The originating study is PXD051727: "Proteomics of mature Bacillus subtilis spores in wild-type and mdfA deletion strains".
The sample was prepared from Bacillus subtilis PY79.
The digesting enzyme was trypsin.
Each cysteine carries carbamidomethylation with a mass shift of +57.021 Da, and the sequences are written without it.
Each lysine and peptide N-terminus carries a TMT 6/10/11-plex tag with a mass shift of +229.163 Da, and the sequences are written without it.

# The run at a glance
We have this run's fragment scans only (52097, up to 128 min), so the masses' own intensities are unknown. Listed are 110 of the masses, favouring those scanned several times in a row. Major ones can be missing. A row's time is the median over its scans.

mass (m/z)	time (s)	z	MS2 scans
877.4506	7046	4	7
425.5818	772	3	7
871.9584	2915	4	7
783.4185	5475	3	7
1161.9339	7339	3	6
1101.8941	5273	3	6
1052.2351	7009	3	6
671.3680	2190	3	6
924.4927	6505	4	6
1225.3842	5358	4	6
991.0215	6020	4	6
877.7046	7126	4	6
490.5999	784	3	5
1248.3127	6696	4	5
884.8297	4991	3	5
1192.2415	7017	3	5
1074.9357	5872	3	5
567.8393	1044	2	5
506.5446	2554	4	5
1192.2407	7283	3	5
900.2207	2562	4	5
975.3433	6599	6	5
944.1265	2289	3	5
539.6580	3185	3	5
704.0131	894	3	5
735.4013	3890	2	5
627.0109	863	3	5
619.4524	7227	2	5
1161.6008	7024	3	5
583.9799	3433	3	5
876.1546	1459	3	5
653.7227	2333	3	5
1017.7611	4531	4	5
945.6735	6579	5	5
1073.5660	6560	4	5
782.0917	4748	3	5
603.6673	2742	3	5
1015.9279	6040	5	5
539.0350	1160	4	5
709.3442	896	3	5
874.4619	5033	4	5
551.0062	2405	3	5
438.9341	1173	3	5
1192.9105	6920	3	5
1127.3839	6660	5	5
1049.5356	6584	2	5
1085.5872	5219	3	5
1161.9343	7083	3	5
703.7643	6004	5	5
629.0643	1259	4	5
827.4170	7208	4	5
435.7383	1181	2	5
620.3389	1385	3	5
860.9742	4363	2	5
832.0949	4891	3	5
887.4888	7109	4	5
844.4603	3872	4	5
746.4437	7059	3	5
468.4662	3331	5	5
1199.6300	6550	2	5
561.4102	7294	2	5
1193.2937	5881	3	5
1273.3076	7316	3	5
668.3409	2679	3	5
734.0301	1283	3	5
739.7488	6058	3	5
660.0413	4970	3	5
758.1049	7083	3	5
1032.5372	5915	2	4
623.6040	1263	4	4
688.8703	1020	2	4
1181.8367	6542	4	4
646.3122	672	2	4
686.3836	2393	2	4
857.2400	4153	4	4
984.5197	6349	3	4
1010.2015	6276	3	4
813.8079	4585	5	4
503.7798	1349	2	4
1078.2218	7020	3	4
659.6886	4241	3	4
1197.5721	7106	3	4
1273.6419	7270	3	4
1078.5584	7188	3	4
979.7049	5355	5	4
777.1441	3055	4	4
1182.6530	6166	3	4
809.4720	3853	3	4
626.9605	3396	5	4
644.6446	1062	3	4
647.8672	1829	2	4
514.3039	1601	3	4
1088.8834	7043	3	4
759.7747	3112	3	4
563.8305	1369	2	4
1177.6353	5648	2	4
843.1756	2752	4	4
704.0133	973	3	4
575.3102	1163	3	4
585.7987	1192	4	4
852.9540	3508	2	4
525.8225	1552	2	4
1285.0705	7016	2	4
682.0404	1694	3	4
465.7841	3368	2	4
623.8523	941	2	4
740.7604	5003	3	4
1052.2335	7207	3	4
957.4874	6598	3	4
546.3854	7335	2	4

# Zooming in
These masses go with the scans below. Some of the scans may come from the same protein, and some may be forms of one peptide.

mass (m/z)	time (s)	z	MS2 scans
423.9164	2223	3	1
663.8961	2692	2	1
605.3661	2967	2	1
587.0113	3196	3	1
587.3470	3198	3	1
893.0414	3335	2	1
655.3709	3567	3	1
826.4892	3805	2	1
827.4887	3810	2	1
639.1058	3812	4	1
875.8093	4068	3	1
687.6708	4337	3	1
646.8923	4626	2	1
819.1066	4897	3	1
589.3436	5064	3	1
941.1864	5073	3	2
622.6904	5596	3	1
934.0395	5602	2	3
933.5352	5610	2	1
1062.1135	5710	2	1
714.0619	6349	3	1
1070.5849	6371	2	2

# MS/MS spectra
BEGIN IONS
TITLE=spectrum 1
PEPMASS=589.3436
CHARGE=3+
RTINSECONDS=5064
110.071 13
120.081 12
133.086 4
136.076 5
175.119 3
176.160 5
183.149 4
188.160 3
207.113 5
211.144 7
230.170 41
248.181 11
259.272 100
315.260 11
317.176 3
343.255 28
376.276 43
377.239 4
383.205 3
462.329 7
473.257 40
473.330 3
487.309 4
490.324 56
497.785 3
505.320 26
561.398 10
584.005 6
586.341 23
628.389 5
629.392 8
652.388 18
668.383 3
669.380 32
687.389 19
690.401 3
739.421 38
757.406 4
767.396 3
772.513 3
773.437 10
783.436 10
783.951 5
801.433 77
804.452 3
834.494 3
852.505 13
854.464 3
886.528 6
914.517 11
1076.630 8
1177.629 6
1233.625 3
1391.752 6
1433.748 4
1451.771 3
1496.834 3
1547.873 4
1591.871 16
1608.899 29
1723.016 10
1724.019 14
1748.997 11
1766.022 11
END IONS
Peptide: GADITNILSFEK - very strong
Ions assigned:
b6 801.433
y1 376.276
whole tag 230.170
b3 473.257
y4 739.421
b5-H2O 669.380
y2 505.320
b4 586.341
b5 687.389
y3 652.388
y5 852.505
imm(F) 120.081
b7 914.517
parent 1766.022
a6 773.437
y2-H2O 487.309
y5-H2O 834.494

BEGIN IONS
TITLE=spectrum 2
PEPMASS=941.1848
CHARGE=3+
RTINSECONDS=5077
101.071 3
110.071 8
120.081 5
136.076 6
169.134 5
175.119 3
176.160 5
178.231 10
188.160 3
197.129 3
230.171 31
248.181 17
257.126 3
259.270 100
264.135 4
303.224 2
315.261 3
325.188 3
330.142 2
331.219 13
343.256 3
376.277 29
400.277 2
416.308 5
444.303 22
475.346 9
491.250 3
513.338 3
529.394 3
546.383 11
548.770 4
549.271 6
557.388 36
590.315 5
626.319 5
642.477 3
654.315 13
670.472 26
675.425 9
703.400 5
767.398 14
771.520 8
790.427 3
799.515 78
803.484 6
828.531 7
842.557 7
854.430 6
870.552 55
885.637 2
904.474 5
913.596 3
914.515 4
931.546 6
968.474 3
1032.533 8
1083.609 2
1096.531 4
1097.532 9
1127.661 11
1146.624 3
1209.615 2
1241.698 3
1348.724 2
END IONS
Peptide: M[Oxidation]NYISNQLLSGLNPVQQEAVK at M+1 - very strong
Ions assigned:
whole tag 230.171
y1 376.277
b4 767.398
b3 654.315
y3 546.383
y8 1127.661
y2 475.346
b7 isotope 1097.532
y4 675.425
b7-CH4SO 1032.533
imm(Y) 136.076
b5 854.430
y6 931.546
y5 803.484
b4-CH4SO 703.400
b6-CH4SO 904.474
a3 626.319
b3-CH4SO 590.315
y6-NH3 914.515
b7 1096.531
b2 491.250
internal LNP 325.188
b5-CH4SO 790.427
b6 968.474
imm(Q) 101.071
y9 1241.698
internal SNQ 330.142
b8 1209.615

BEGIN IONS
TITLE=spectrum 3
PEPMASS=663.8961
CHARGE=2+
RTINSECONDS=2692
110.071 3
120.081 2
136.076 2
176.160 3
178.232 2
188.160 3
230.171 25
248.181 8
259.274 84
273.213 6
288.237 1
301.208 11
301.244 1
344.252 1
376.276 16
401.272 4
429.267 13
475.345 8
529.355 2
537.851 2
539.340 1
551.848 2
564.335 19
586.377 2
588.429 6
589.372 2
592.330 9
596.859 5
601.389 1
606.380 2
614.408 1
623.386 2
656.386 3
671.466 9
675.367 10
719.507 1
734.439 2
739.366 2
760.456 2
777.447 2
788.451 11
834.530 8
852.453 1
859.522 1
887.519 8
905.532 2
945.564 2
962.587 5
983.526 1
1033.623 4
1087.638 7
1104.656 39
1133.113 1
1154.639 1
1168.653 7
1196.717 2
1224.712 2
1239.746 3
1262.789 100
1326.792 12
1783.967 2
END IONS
Peptide: AQYM[Oxidation]LVK - very strong
Ions assigned:
whole tag 230.171
a3 564.335
y1 376.276
b2 429.267
parent 1326.792
b5-CH4SO 788.451
b1 301.208
b4-CH4SO 675.367
b3 592.330
y4-CH4SO 671.466
y5-CH4SO 834.530
b6-CH4SO 887.519
y2 475.345
a1 273.213
y3 588.429
y6-CH4SO 962.587
a2 401.272
b4 739.366
imm(Y) 136.076
b5 852.453

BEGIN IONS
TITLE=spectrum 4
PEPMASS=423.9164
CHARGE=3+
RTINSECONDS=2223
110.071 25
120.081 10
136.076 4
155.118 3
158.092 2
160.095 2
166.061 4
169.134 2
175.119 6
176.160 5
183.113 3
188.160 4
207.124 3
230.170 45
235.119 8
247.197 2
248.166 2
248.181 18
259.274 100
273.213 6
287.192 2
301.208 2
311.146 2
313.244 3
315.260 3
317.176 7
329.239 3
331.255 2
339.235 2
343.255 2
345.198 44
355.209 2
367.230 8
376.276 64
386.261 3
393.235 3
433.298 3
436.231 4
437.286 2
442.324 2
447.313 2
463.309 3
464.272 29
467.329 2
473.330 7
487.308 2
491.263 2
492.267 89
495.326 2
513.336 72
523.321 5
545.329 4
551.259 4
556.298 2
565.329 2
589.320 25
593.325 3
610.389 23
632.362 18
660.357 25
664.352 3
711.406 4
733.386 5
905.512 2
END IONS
Peptide: DFPAPHK - very strong
Ions assigned:
b2 492.267
y2 513.336
y1 376.276
whole tag 230.170
b1 345.198
a2 464.272
imm(H) 110.071
b4 660.357
b3 589.320
y3 610.389
a4 632.362
imm(F) 120.081
internal PH 235.119
internal PH-CO 207.124
y2-H2O 495.326

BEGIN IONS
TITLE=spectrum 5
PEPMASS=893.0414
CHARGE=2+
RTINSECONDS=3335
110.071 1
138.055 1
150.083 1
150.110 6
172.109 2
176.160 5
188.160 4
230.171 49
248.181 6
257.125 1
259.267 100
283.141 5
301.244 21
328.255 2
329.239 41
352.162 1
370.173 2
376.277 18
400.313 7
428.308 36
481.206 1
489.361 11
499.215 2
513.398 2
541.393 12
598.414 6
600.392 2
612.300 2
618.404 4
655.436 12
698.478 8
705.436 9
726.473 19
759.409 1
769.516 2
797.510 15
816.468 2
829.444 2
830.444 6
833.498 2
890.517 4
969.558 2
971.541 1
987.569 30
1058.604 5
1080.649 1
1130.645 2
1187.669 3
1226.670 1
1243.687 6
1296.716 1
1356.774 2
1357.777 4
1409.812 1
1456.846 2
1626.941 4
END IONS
Peptide: VVIGGAAPGQSELK at M+1 - very strong
Ions assigned:
whole tag 230.171
b1 329.239
b2 428.308
y7 987.569
a1 301.244
b6 726.473
y1 376.277
b7 797.510
b5 655.436
b3 541.393
y2 489.361
y4 705.436
a6 698.478
a2 400.313
y11 1243.687
b4 598.414
y8 1058.604
internal PGQ 283.141
y6 890.517
y3 618.404
y12 isotope 1357.777
internal PGQSE 499.215
y7-H2O 969.558
y5 833.498
internal PGQSEL 612.300
a3 513.398
y12 1356.774
y5-NH3 816.468
a7 769.516
y3-H2O 600.392
internal PGQS 370.173
internal GGAA 257.125
y11-NH3 1226.670

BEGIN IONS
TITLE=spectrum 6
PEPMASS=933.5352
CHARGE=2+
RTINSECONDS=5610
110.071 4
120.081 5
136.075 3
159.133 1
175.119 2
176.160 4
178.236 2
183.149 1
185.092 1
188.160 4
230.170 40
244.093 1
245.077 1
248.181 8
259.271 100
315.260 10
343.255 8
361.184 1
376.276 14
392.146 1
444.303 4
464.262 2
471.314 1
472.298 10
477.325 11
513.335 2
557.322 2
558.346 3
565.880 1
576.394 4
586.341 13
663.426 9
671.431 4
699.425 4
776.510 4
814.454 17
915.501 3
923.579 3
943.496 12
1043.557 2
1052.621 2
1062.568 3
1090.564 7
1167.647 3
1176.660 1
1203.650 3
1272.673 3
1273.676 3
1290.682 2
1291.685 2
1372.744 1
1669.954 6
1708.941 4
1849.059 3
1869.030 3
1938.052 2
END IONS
Peptide: LENIDEFLSVTK - very strong
Ions assigned:
whole tag 230.170
b5 814.454
y1 376.276
b3 586.341
b6 943.496
y2 477.325
b2 472.298
a1 315.260
y4 663.426
b1 343.255
b7 1090.564
imm(F) 120.081
y5 776.510
a4 671.431
y3 576.394
b4 699.425
a2 444.303
a6 915.501
b8 1203.650
a3 558.346
a7 1062.568
b9-H2O isotope 1273.676
y8 1167.647
y6 923.579
b9-H2O 1272.673
y7 1052.621
b9 isotope 1291.685
b9 1290.682
internal DE 245.077
internal DEF 392.146
internal EN 244.093

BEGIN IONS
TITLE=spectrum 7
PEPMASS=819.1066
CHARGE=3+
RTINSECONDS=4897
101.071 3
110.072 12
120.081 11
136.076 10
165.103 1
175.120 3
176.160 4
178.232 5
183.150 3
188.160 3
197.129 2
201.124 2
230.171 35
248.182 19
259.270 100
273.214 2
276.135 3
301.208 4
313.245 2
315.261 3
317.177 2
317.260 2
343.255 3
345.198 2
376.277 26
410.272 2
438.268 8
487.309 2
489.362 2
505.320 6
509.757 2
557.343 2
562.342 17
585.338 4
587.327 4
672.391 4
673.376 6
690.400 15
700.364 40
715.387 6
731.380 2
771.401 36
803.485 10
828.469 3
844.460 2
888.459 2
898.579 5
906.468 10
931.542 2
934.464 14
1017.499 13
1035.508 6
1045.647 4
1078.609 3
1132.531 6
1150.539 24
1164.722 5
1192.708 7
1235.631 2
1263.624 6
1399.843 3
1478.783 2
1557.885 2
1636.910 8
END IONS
Peptide: AHFDAYTN[Deamidated]LIFQIQGEK at M+1 - strong
Ions assigned:
b4 700.364
b5 771.401
whole tag 230.171
y1 376.277
b8 1150.539
y3 562.342
y4 690.400
b6 934.464
b7-H2O 1017.499
imm(H) 110.072
imm(F) 120.081
a6 906.468
imm(Y) 136.076
y5 803.485
b2 438.268
y4-NH3 673.376
b8-H2O 1132.531
y2 505.320
b9 1263.624
b7 1035.508
y4-H2O 672.391
b1 301.208
b3 585.338
internal FQ 276.135
y7 1078.609
imm(Q) 101.071
a9 1235.631
y2-H2O 487.309
a2 410.272
a1 273.214
a3 557.343
y6 931.542

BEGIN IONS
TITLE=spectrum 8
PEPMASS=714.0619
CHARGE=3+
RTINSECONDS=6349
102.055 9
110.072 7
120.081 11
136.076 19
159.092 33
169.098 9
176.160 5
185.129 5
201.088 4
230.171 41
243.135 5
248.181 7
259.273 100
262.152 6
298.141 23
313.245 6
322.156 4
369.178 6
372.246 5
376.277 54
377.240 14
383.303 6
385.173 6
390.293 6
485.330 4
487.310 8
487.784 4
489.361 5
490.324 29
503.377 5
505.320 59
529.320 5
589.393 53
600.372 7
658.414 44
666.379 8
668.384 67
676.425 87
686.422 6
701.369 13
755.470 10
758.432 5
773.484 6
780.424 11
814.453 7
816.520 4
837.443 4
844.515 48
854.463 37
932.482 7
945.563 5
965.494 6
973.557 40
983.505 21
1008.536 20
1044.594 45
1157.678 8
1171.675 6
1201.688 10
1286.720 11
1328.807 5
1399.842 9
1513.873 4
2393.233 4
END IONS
Peptide: FLVSPAEALEWYEK - very strong
Ions assigned:
b4 676.425
y3 668.384
y2 505.320
y1 376.277
b3 589.393
b6 844.515
b8 1044.594
b4-H2O 658.414
whole tag 230.171
b7 973.557
y4 854.463
imm(W) 159.092
b2 490.324
internal PAE 298.141
y5 983.505
imm(Y) 136.076
b1 377.240
b10 1286.720
imm(F) 120.081
b5-H2O 755.470
imm(E) 102.055
internal PA 169.098
b9 1157.678
y2-H2O 487.310
internal SPAE 385.173
y5-H2O 965.494
b5 773.484
internal PAEA 369.178
internal LE 243.135
a7 945.563
internal AL 185.129
y4-NH3 837.443
a6 816.520
internal AE 201.088

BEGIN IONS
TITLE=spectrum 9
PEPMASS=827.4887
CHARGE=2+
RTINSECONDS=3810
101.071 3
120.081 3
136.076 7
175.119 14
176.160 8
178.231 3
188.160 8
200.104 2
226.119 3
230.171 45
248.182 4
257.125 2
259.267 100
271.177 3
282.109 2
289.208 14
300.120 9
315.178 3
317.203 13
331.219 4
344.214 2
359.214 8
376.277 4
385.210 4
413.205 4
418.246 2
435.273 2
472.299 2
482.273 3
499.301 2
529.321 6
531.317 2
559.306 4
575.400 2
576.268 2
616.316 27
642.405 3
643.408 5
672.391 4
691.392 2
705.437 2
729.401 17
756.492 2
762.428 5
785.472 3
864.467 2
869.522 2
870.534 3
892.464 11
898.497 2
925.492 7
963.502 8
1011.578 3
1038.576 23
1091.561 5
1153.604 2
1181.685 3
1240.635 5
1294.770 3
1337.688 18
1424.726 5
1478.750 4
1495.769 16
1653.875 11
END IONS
Peptide: EIGIINVGQ[Deamidated]PGAVR at M+1 - weak; else EIGIINVGQPGAVR at M+2 - very weak; else EIGIIN[Deamidated]VGQPGAVR at M+1 - very weak
Ions assigned (top candidate):
whole tag 230.171
y1 175.119
b1 359.214
b3 529.321
b4 isotope 643.408
a1 331.219
b4 642.405
y5-NH3 482.273
b2 472.299
y5 499.301

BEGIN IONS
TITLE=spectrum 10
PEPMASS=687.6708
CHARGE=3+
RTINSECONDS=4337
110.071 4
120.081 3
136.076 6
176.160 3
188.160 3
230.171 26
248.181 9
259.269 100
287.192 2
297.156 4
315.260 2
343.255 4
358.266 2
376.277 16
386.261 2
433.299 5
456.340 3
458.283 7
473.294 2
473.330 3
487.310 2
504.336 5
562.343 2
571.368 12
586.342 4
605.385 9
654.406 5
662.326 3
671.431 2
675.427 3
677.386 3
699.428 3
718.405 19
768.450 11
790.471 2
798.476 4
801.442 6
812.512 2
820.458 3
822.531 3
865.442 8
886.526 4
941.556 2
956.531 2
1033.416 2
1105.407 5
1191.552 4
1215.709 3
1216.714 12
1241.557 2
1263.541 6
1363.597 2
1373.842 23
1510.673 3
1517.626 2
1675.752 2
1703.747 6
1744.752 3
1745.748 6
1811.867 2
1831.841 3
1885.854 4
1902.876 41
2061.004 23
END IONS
Peptide: not identified
Several fragments fit a peptide of similar m/z: LDQILEGK/2 at m/z 687.42, with y1 376.277, y2 433.299, b2 458.283, y3 562.343, b3 586.342, y4 675.427, b4 699.428, b5 812.512, b6 941.556

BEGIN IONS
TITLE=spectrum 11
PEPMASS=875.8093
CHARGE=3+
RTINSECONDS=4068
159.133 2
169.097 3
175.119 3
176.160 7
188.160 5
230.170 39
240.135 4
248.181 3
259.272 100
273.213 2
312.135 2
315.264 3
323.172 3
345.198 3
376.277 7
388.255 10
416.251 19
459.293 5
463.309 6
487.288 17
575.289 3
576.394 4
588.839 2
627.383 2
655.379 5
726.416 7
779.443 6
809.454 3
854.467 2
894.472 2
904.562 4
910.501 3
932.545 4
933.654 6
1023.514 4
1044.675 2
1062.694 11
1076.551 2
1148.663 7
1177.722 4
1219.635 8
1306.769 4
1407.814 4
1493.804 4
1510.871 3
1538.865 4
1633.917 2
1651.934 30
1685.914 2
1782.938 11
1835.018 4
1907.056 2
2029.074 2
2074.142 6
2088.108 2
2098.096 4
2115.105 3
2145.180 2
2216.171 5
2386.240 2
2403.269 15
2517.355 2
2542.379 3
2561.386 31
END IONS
Peptide: WAPAAM[Oxidation]TPFTEDEKISK - very strong
Ions assigned:
whole tag 230.170
y10 1651.934
b1 416.251
b2 487.288
y5 1062.694
a1 388.255
y1 376.277
b5 726.416
y2 463.309
y4 933.654
b4 655.379
a2 459.293
y3 576.394
internal APA 240.135
y8 1407.814
y7 1306.769
y6 1177.722
b7-CH4SO 910.501
b6-CH4SO 809.454
y5-H2O 1044.675
y10-H2O 1633.917
y13-CH4SO 1907.056
a4 627.383

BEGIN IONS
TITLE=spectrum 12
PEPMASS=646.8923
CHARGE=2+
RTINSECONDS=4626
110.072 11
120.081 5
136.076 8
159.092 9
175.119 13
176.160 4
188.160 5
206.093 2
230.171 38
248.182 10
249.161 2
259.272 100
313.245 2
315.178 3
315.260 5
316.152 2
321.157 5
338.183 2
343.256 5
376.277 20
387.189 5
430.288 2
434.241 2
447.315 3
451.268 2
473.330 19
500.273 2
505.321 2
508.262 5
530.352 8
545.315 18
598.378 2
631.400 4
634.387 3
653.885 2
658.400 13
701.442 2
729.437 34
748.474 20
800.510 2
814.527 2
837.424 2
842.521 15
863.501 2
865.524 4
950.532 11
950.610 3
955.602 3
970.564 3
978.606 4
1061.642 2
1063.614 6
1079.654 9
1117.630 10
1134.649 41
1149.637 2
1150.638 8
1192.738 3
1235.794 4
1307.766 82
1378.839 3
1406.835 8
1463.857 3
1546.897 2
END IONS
Peptide: LSDIAILYR - very strong
Ions assigned:
whole tag 230.171
b5 729.437
y6 748.474
b3 545.315
b6 842.521
b4 658.400
y1 175.119
y8 950.532
imm(Y) 136.076
y2-NH3 321.157
a1 315.260
internal SDIA 387.189
b1 343.256
b7 955.602
y2 338.183
y3-NH3 434.241
y3 451.268
y7 863.501
a6 814.527
b2 430.288
internal SDI 316.152
a5 701.442

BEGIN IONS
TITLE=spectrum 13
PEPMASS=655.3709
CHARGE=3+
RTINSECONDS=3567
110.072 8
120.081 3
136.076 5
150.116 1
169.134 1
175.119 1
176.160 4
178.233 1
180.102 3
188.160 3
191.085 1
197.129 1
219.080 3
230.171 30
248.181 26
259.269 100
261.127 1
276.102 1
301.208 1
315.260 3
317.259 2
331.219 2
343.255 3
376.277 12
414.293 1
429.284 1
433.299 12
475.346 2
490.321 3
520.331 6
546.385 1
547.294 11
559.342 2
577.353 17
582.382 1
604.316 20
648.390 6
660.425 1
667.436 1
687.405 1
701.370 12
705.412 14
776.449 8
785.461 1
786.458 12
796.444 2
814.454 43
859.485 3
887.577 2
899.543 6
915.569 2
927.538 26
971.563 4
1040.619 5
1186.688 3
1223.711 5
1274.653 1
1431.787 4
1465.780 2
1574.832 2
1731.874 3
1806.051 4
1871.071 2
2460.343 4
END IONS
Peptide: TTDGPLLLM[Oxidation]AGAGSGK at M+1 - very strong
Ions assigned:
b6 814.454
whole tag 230.171
b7 927.538
b4 604.316
y4 577.353
y6 705.412
a6 786.458
y1 376.277
b5 701.370
y2 433.299
b3 547.294
y7 776.449
y3 520.331
a7 899.543
y5 648.390
b8 1040.619
y8-CH4SO 859.485
internal M[Oxidation]A 219.080
y4-H2O 559.342
b1 331.219
b6-H2O 796.444
internal M[Oxidation]AG 276.102
internal LM[Oxidation] 261.127
internal M[Oxidation]A-CO 191.085
y6-H2O 687.405

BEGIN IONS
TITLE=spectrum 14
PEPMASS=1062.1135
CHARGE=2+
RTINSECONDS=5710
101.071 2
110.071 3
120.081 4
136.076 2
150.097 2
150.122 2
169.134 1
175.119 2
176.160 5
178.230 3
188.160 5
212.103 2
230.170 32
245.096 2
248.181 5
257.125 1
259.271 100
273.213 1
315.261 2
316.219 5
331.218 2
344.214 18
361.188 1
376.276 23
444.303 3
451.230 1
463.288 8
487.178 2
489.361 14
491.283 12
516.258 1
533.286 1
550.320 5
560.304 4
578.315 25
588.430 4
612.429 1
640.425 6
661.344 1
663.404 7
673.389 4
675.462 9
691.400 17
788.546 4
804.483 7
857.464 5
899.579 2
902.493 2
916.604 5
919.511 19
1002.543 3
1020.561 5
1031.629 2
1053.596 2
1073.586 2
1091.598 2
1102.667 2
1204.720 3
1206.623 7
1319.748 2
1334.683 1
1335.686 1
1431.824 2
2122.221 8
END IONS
Peptide: NFSILDTADQLSVIK at M+1 - very strong
Ions assigned:
whole tag 230.170
b3 578.315
y1 376.276
b6 919.511
b1 344.214
b4 691.400
y2 489.361
b2 491.283
y4 675.462
parent 2122.221
a2 463.288
b5 804.483
b9 1206.623
a4 663.404
a3 550.320
a1 316.219
b7 1020.561
y6 916.604
imm(F) 120.081
y3 588.430
b3-H2O 560.304
y5 788.546
b4-H2O 673.389
b7-H2O 1002.543
y8 1102.667
b8-H2O 1073.586
b8 1091.598
y7 1031.629
b6-NH3 902.493
y6-NH3 899.579
y11 1431.824
imm(Q) 101.071
b10 isotope 1335.686
b10 1334.683

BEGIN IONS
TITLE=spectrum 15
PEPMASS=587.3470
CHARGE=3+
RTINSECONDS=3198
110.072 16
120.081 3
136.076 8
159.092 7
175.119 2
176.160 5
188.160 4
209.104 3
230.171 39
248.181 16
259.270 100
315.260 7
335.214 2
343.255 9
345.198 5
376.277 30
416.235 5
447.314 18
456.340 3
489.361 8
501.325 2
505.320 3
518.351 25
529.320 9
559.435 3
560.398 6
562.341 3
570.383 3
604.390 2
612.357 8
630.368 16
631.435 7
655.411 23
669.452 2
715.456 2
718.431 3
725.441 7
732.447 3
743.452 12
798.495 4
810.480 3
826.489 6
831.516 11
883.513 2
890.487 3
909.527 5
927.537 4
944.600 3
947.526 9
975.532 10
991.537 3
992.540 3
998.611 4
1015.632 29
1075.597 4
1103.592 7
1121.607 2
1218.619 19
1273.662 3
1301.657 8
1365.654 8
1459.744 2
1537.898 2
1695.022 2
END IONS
Peptide: DAITLM[Oxidation]TLHAAK at M+1 - very strong
Ions assigned:
whole tag 230.171
y1 376.277
y3 518.351
y4 655.411
y2 447.314
imm(H) 110.072
b4 630.368
b5 743.452
b3 529.320
b4-H2O 612.357
b5-H2O 725.441
b6-CH4SO 826.489
b2 416.235
b1 345.198
b7-CH4SO 927.537
b6 890.487
b7 isotope 992.540
b7 991.537
a3 501.325
a5 715.456

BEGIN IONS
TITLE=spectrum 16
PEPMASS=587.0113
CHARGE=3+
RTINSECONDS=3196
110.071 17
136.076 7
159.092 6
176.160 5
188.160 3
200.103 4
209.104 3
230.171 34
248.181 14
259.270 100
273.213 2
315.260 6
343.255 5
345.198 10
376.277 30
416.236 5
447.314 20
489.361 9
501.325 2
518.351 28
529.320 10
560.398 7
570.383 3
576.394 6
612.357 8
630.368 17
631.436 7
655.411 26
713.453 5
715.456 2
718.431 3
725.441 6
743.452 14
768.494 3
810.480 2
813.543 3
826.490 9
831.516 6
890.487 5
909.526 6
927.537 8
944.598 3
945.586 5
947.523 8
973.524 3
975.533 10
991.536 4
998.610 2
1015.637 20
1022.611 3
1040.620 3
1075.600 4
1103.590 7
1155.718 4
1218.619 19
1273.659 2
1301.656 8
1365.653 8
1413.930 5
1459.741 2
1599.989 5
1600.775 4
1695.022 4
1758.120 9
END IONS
Peptide: DAITLM[Oxidation]TLHAAK - very strong
Ions assigned:
whole tag 230.171
y1 376.277
y3 518.351
y4 655.411
y2 447.314
imm(H) 110.071
b4 630.368
b5 743.452
b3 529.320
b1 345.198
b6-CH4SO 826.490
b4-H2O 612.357
b7-CH4SO 927.537
b5-H2O 725.441
b6 890.487
b2 416.236
b7 991.536
b7-H2O 973.524
y5 768.494
b8-CH4SO 1040.620
a3 501.325
a5 715.456

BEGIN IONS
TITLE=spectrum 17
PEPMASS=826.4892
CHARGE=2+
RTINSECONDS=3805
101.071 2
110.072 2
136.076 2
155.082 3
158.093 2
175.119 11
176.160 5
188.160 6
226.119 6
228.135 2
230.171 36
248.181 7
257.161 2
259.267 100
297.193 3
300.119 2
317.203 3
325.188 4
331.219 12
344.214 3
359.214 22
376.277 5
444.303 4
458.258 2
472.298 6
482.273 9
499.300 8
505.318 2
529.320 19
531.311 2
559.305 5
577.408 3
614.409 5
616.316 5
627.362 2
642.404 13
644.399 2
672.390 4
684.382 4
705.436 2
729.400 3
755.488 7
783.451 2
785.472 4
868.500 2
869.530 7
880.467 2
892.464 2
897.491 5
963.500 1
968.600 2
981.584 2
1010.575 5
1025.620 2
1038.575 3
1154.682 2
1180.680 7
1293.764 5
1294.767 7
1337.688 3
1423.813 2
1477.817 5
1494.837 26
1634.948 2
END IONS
Peptide: EIGIINVGQPGAVR - very strong
Ions assigned:
whole tag 230.171
b1 359.214
b3 529.320
b4 642.404
a1 331.219
y1 175.119
y5-NH3 482.273
y5 499.300
b6 869.530
y13 isotope 1294.767
y12 1180.680
b5 755.488
b2 472.298
internal PGA 226.119
y10 1010.575
a4 614.409
y9 897.491
y13 1293.764
internal PGAV 325.188
y7 684.382
a2 444.303
y8 783.451
internal GAV 228.135
y9-NH3 880.467
y1-NH3 158.093
b8 1025.620
y2-NH3 257.161
imm(Q) 101.071
b7 968.600
y6 627.362
Apparently also in the isolation window: SPSDIYAQQFLR/2 at m/z 827.44, with b4 616.316, b5 729.400, b6 892.464, b7 963.500, y8 1038.575, y11 1337.688

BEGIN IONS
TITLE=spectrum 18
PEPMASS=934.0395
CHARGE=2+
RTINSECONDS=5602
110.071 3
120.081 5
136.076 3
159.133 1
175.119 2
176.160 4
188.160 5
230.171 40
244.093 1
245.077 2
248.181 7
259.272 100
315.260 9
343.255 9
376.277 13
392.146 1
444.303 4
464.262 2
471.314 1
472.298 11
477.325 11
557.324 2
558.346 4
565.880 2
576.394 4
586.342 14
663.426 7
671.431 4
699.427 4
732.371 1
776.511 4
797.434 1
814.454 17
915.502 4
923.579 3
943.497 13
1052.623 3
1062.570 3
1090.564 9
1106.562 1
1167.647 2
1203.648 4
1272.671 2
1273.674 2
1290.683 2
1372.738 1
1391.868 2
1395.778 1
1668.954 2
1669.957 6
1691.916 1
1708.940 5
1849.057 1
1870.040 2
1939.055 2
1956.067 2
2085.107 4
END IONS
Peptide: LENIDEFLSVTK at M+1 - very strong
Ions assigned:
whole tag 230.171
b5 814.454
b3 586.342
y1 376.277
b6 943.497
b2 472.298
y2 477.325
a1 315.260
b7 1090.564
b1 343.255
y4 663.426
imm(F) 120.081
b4 699.427
y3 576.394
a4 671.431
a3 558.346
y5 776.511
a6 915.502
a2 444.303
b8 1203.648
a7 1062.570
y7 1052.623
y6 923.579
b9-H2O isotope 1273.674
b9 1290.683
y8 1167.647
b9-H2O 1272.671
internal DE 245.077
internal DEF 392.146
internal EN 244.093
b5-NH3 797.434

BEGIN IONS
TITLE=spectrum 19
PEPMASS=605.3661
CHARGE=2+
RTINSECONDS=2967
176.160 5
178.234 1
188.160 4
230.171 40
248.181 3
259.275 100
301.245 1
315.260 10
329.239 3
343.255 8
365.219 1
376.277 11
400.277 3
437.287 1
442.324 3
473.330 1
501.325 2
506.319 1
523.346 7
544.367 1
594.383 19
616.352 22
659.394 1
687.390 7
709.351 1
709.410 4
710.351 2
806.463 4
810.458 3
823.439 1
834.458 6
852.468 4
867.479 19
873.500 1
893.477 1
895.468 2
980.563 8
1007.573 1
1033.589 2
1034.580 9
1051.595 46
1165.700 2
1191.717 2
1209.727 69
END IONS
Peptide: IGTDAFK - very strong
Ions assigned:
parent 1209.727
whole tag 230.171
b4 616.352
y3 594.383
y6 867.479
y1 376.277
a1 315.260
b1 343.255
b5 687.390
y2 523.346
b6 834.458
y4 709.410
a6 806.463
b2 400.277
y5 810.458
b3 501.325
a3 473.330
y2-NH3 506.319
a5 659.394

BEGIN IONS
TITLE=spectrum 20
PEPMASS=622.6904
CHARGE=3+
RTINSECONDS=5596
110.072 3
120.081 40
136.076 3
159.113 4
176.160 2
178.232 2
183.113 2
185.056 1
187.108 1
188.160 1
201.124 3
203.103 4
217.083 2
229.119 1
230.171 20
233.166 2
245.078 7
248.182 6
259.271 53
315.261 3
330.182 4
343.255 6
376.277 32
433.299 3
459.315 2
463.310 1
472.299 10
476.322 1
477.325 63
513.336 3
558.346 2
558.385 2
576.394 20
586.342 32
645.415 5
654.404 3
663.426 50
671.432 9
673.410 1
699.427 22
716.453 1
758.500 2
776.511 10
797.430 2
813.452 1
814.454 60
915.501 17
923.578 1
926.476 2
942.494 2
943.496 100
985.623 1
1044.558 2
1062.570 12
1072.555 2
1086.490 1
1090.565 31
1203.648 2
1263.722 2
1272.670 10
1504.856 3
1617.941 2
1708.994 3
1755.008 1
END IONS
The same neutral mass as scan 6, at another charge and at about the same time. Shared peaks include scan 6's b7, b8, y1, y2, y3, y4, y5 and y6.
Peptide: LENIDEFLSVTK - very strong
Ions assigned:
b6 943.496
y2 477.325
b5 814.454
y4 663.426
imm(F) 120.081
b3 586.342
y1 376.277
b7 1090.565
b4 699.427
whole tag 230.171
y3 576.394
a6 915.501
a7 1062.570
y5 776.511
b9-H2O 1272.670
b2 472.299
a4 671.432
internal DE 245.078
b1 343.255
y4-H2O 645.415
internal SV-CO 159.113
a1 315.261
internal LS 201.124
a3 558.346
b8 1203.648
internal DE-CO 217.083
y5-H2O 758.500
b6-NH3 926.476
y3-H2O 558.385
y2-H2O 459.315
internal LS-H2O 183.113
b5-NH3 797.430
b7-H2O 1072.555
internal ID 229.119
y6 923.578
internal SV 187.108

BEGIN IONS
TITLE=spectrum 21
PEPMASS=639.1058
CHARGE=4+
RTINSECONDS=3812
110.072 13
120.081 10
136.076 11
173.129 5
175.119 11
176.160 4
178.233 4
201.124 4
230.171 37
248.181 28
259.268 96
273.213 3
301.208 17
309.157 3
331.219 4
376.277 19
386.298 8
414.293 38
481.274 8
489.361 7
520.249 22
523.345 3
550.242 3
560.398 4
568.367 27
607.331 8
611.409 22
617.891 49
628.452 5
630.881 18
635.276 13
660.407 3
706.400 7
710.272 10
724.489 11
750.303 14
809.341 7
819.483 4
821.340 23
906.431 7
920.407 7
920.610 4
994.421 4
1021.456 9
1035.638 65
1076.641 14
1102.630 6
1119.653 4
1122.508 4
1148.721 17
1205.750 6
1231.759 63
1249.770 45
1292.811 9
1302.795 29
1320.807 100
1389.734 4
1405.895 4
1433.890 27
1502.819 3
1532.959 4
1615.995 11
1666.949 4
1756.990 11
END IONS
Peptide: HKPVDITAIVTVADDGGSSGR - very strong
Ions assigned:
b8 1320.807
b5 1035.638
b7-H2O 1231.759
b7 1249.770
whole tag 230.171
b8-H2O 1302.795
b9 1433.890
y9 821.340
y6 520.249
b6 1148.721
y8 750.303
y7 635.276
imm(H) 110.072
b2 724.489
y1 175.119
b11-H2O 1615.995
a8 1292.811
y11 1021.456
y10 920.407
internal VT-CO 173.129
a9 1405.895
b4 920.610
b10 1532.959
internal VT 201.124

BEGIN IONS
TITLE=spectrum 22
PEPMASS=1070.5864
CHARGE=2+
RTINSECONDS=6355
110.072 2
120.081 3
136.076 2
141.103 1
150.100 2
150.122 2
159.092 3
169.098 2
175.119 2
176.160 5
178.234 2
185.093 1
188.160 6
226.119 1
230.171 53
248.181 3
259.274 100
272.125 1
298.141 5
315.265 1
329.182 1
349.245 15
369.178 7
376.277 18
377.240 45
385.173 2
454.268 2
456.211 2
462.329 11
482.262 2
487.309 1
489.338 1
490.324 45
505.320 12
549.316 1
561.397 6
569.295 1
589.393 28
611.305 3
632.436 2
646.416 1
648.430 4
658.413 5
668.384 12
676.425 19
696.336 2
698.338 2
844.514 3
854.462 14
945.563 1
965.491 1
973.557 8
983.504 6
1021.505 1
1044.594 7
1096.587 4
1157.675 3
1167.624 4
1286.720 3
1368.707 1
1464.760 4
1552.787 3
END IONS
Same neutral mass as scan 8, at another charge and at about the same time. Shared peaks include that scan's b8, b9, b10, y1, y2, y3, y4 and y5.
Peptide: FLVSPAEALEWYEK - very strong
Ions assigned:
whole tag 230.171
b1 377.240
b2 490.324
b3 589.393
b4 676.425
y1 376.277
a1 349.245
y4 854.462
y3 668.384
y2 505.320
a2 462.329
b7 973.557
b8 1044.594
internal PAEA 369.178
a3 561.397
y5 983.504
internal PAE 298.141
b4-H2O 658.413
y10 1464.760
y6 1096.587
y7 1167.624
a4 648.430
b10 1286.720
imm(W) 159.092
internal PAEALE 611.305
imm(F) 120.081
b9 1157.675
b6 844.514
imm(Y) 136.076
internal PA 169.098
internal PAEAL 482.262
internal SPAE 385.173
a7 945.563
y5-H2O 965.491
y2-H2O 487.309
internal SP 185.093
internal AEA 272.125
internal PA-CO 141.103

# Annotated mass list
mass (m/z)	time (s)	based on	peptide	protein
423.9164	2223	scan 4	DFPAPHK	lutB
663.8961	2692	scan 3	AQYM[Oxidation]LVK	pcrA
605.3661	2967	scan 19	IGTDAFK	lutB
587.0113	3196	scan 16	DAITLM[Oxidation]TLHAAK	pcrA
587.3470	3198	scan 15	DAITLM[Oxidation]TLHAAK at M+1	pcrA
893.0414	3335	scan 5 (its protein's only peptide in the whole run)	VVIGGAAPGQSELK at M+1	kduI (rests on one peptide)
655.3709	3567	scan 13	TTDGPLLLM[Oxidation]AGAGSGK at M+1	pcrA
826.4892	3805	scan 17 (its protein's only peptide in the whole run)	EIGIINVGQPGAVR	kduI (rests on one peptide)
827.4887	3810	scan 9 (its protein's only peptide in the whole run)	EIGIINVGQ[Deamidated]PGAVR at M+1 (uncertain)	kduI (rests on one peptide)
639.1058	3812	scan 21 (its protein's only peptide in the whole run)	HKPVDITAIVTVADDGGSSGR	mgfK (rests on one peptide)
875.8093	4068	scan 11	WAPAAM[Oxidation]TPFTEDEKISK	lutB
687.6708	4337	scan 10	no label	-
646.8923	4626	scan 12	LSDIAILYR	pcrA
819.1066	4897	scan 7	AHFDAYTN[Deamidated]LIFQIQGEK at M+1	yxbC
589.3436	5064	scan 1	GADITNILSFEK	pcrA
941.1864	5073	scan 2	M[Oxidation]NYISNQLLSGLNPVQQEAVK at M+1	pcrA
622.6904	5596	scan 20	LENIDEFLSVTK	pcrA
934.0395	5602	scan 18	LENIDEFLSVTK at M+1	pcrA
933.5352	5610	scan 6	LENIDEFLSVTK	pcrA
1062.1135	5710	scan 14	NFSILDTADQLSVIK at M+1	pcrA
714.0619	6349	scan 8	FLVSPAEALEWYEK	yxbC
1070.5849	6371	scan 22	FLVSPAEALEWYEK	yxbC

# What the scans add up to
- Scans 1, 2, 3, 6, 12, 13, 14, 15, 16, 18 and 20: 8 peptides of ATP-dependent DNA helicase PcrA (pcrA, O34580). These scans cover residues 1-37, 112-126, 231-237, 261-272, 351-359, 509-520 and 558-569 of its 739 residues.
- Scans 4, 11 and 19: 3 peptides of Lactate utilization protein B (lutB, O07021). These scans cover residues 5-11, 424-440 and 453-459 of its 479 residues.
- Scans 5, 9 and 17: 2 peptides of 4-deoxy-L-threo-5-hexosulose-uronate ketol-isomerase (kduI, P50843). These scans cover residues 45-58 and 75-88 of its 275 residues.
- Scans 7, 8 and 22: 2 peptides of Uncharacterized protein YxbC (yxbC, P46327). These scans cover residues 81-94 and 144-160 of its 330 residues.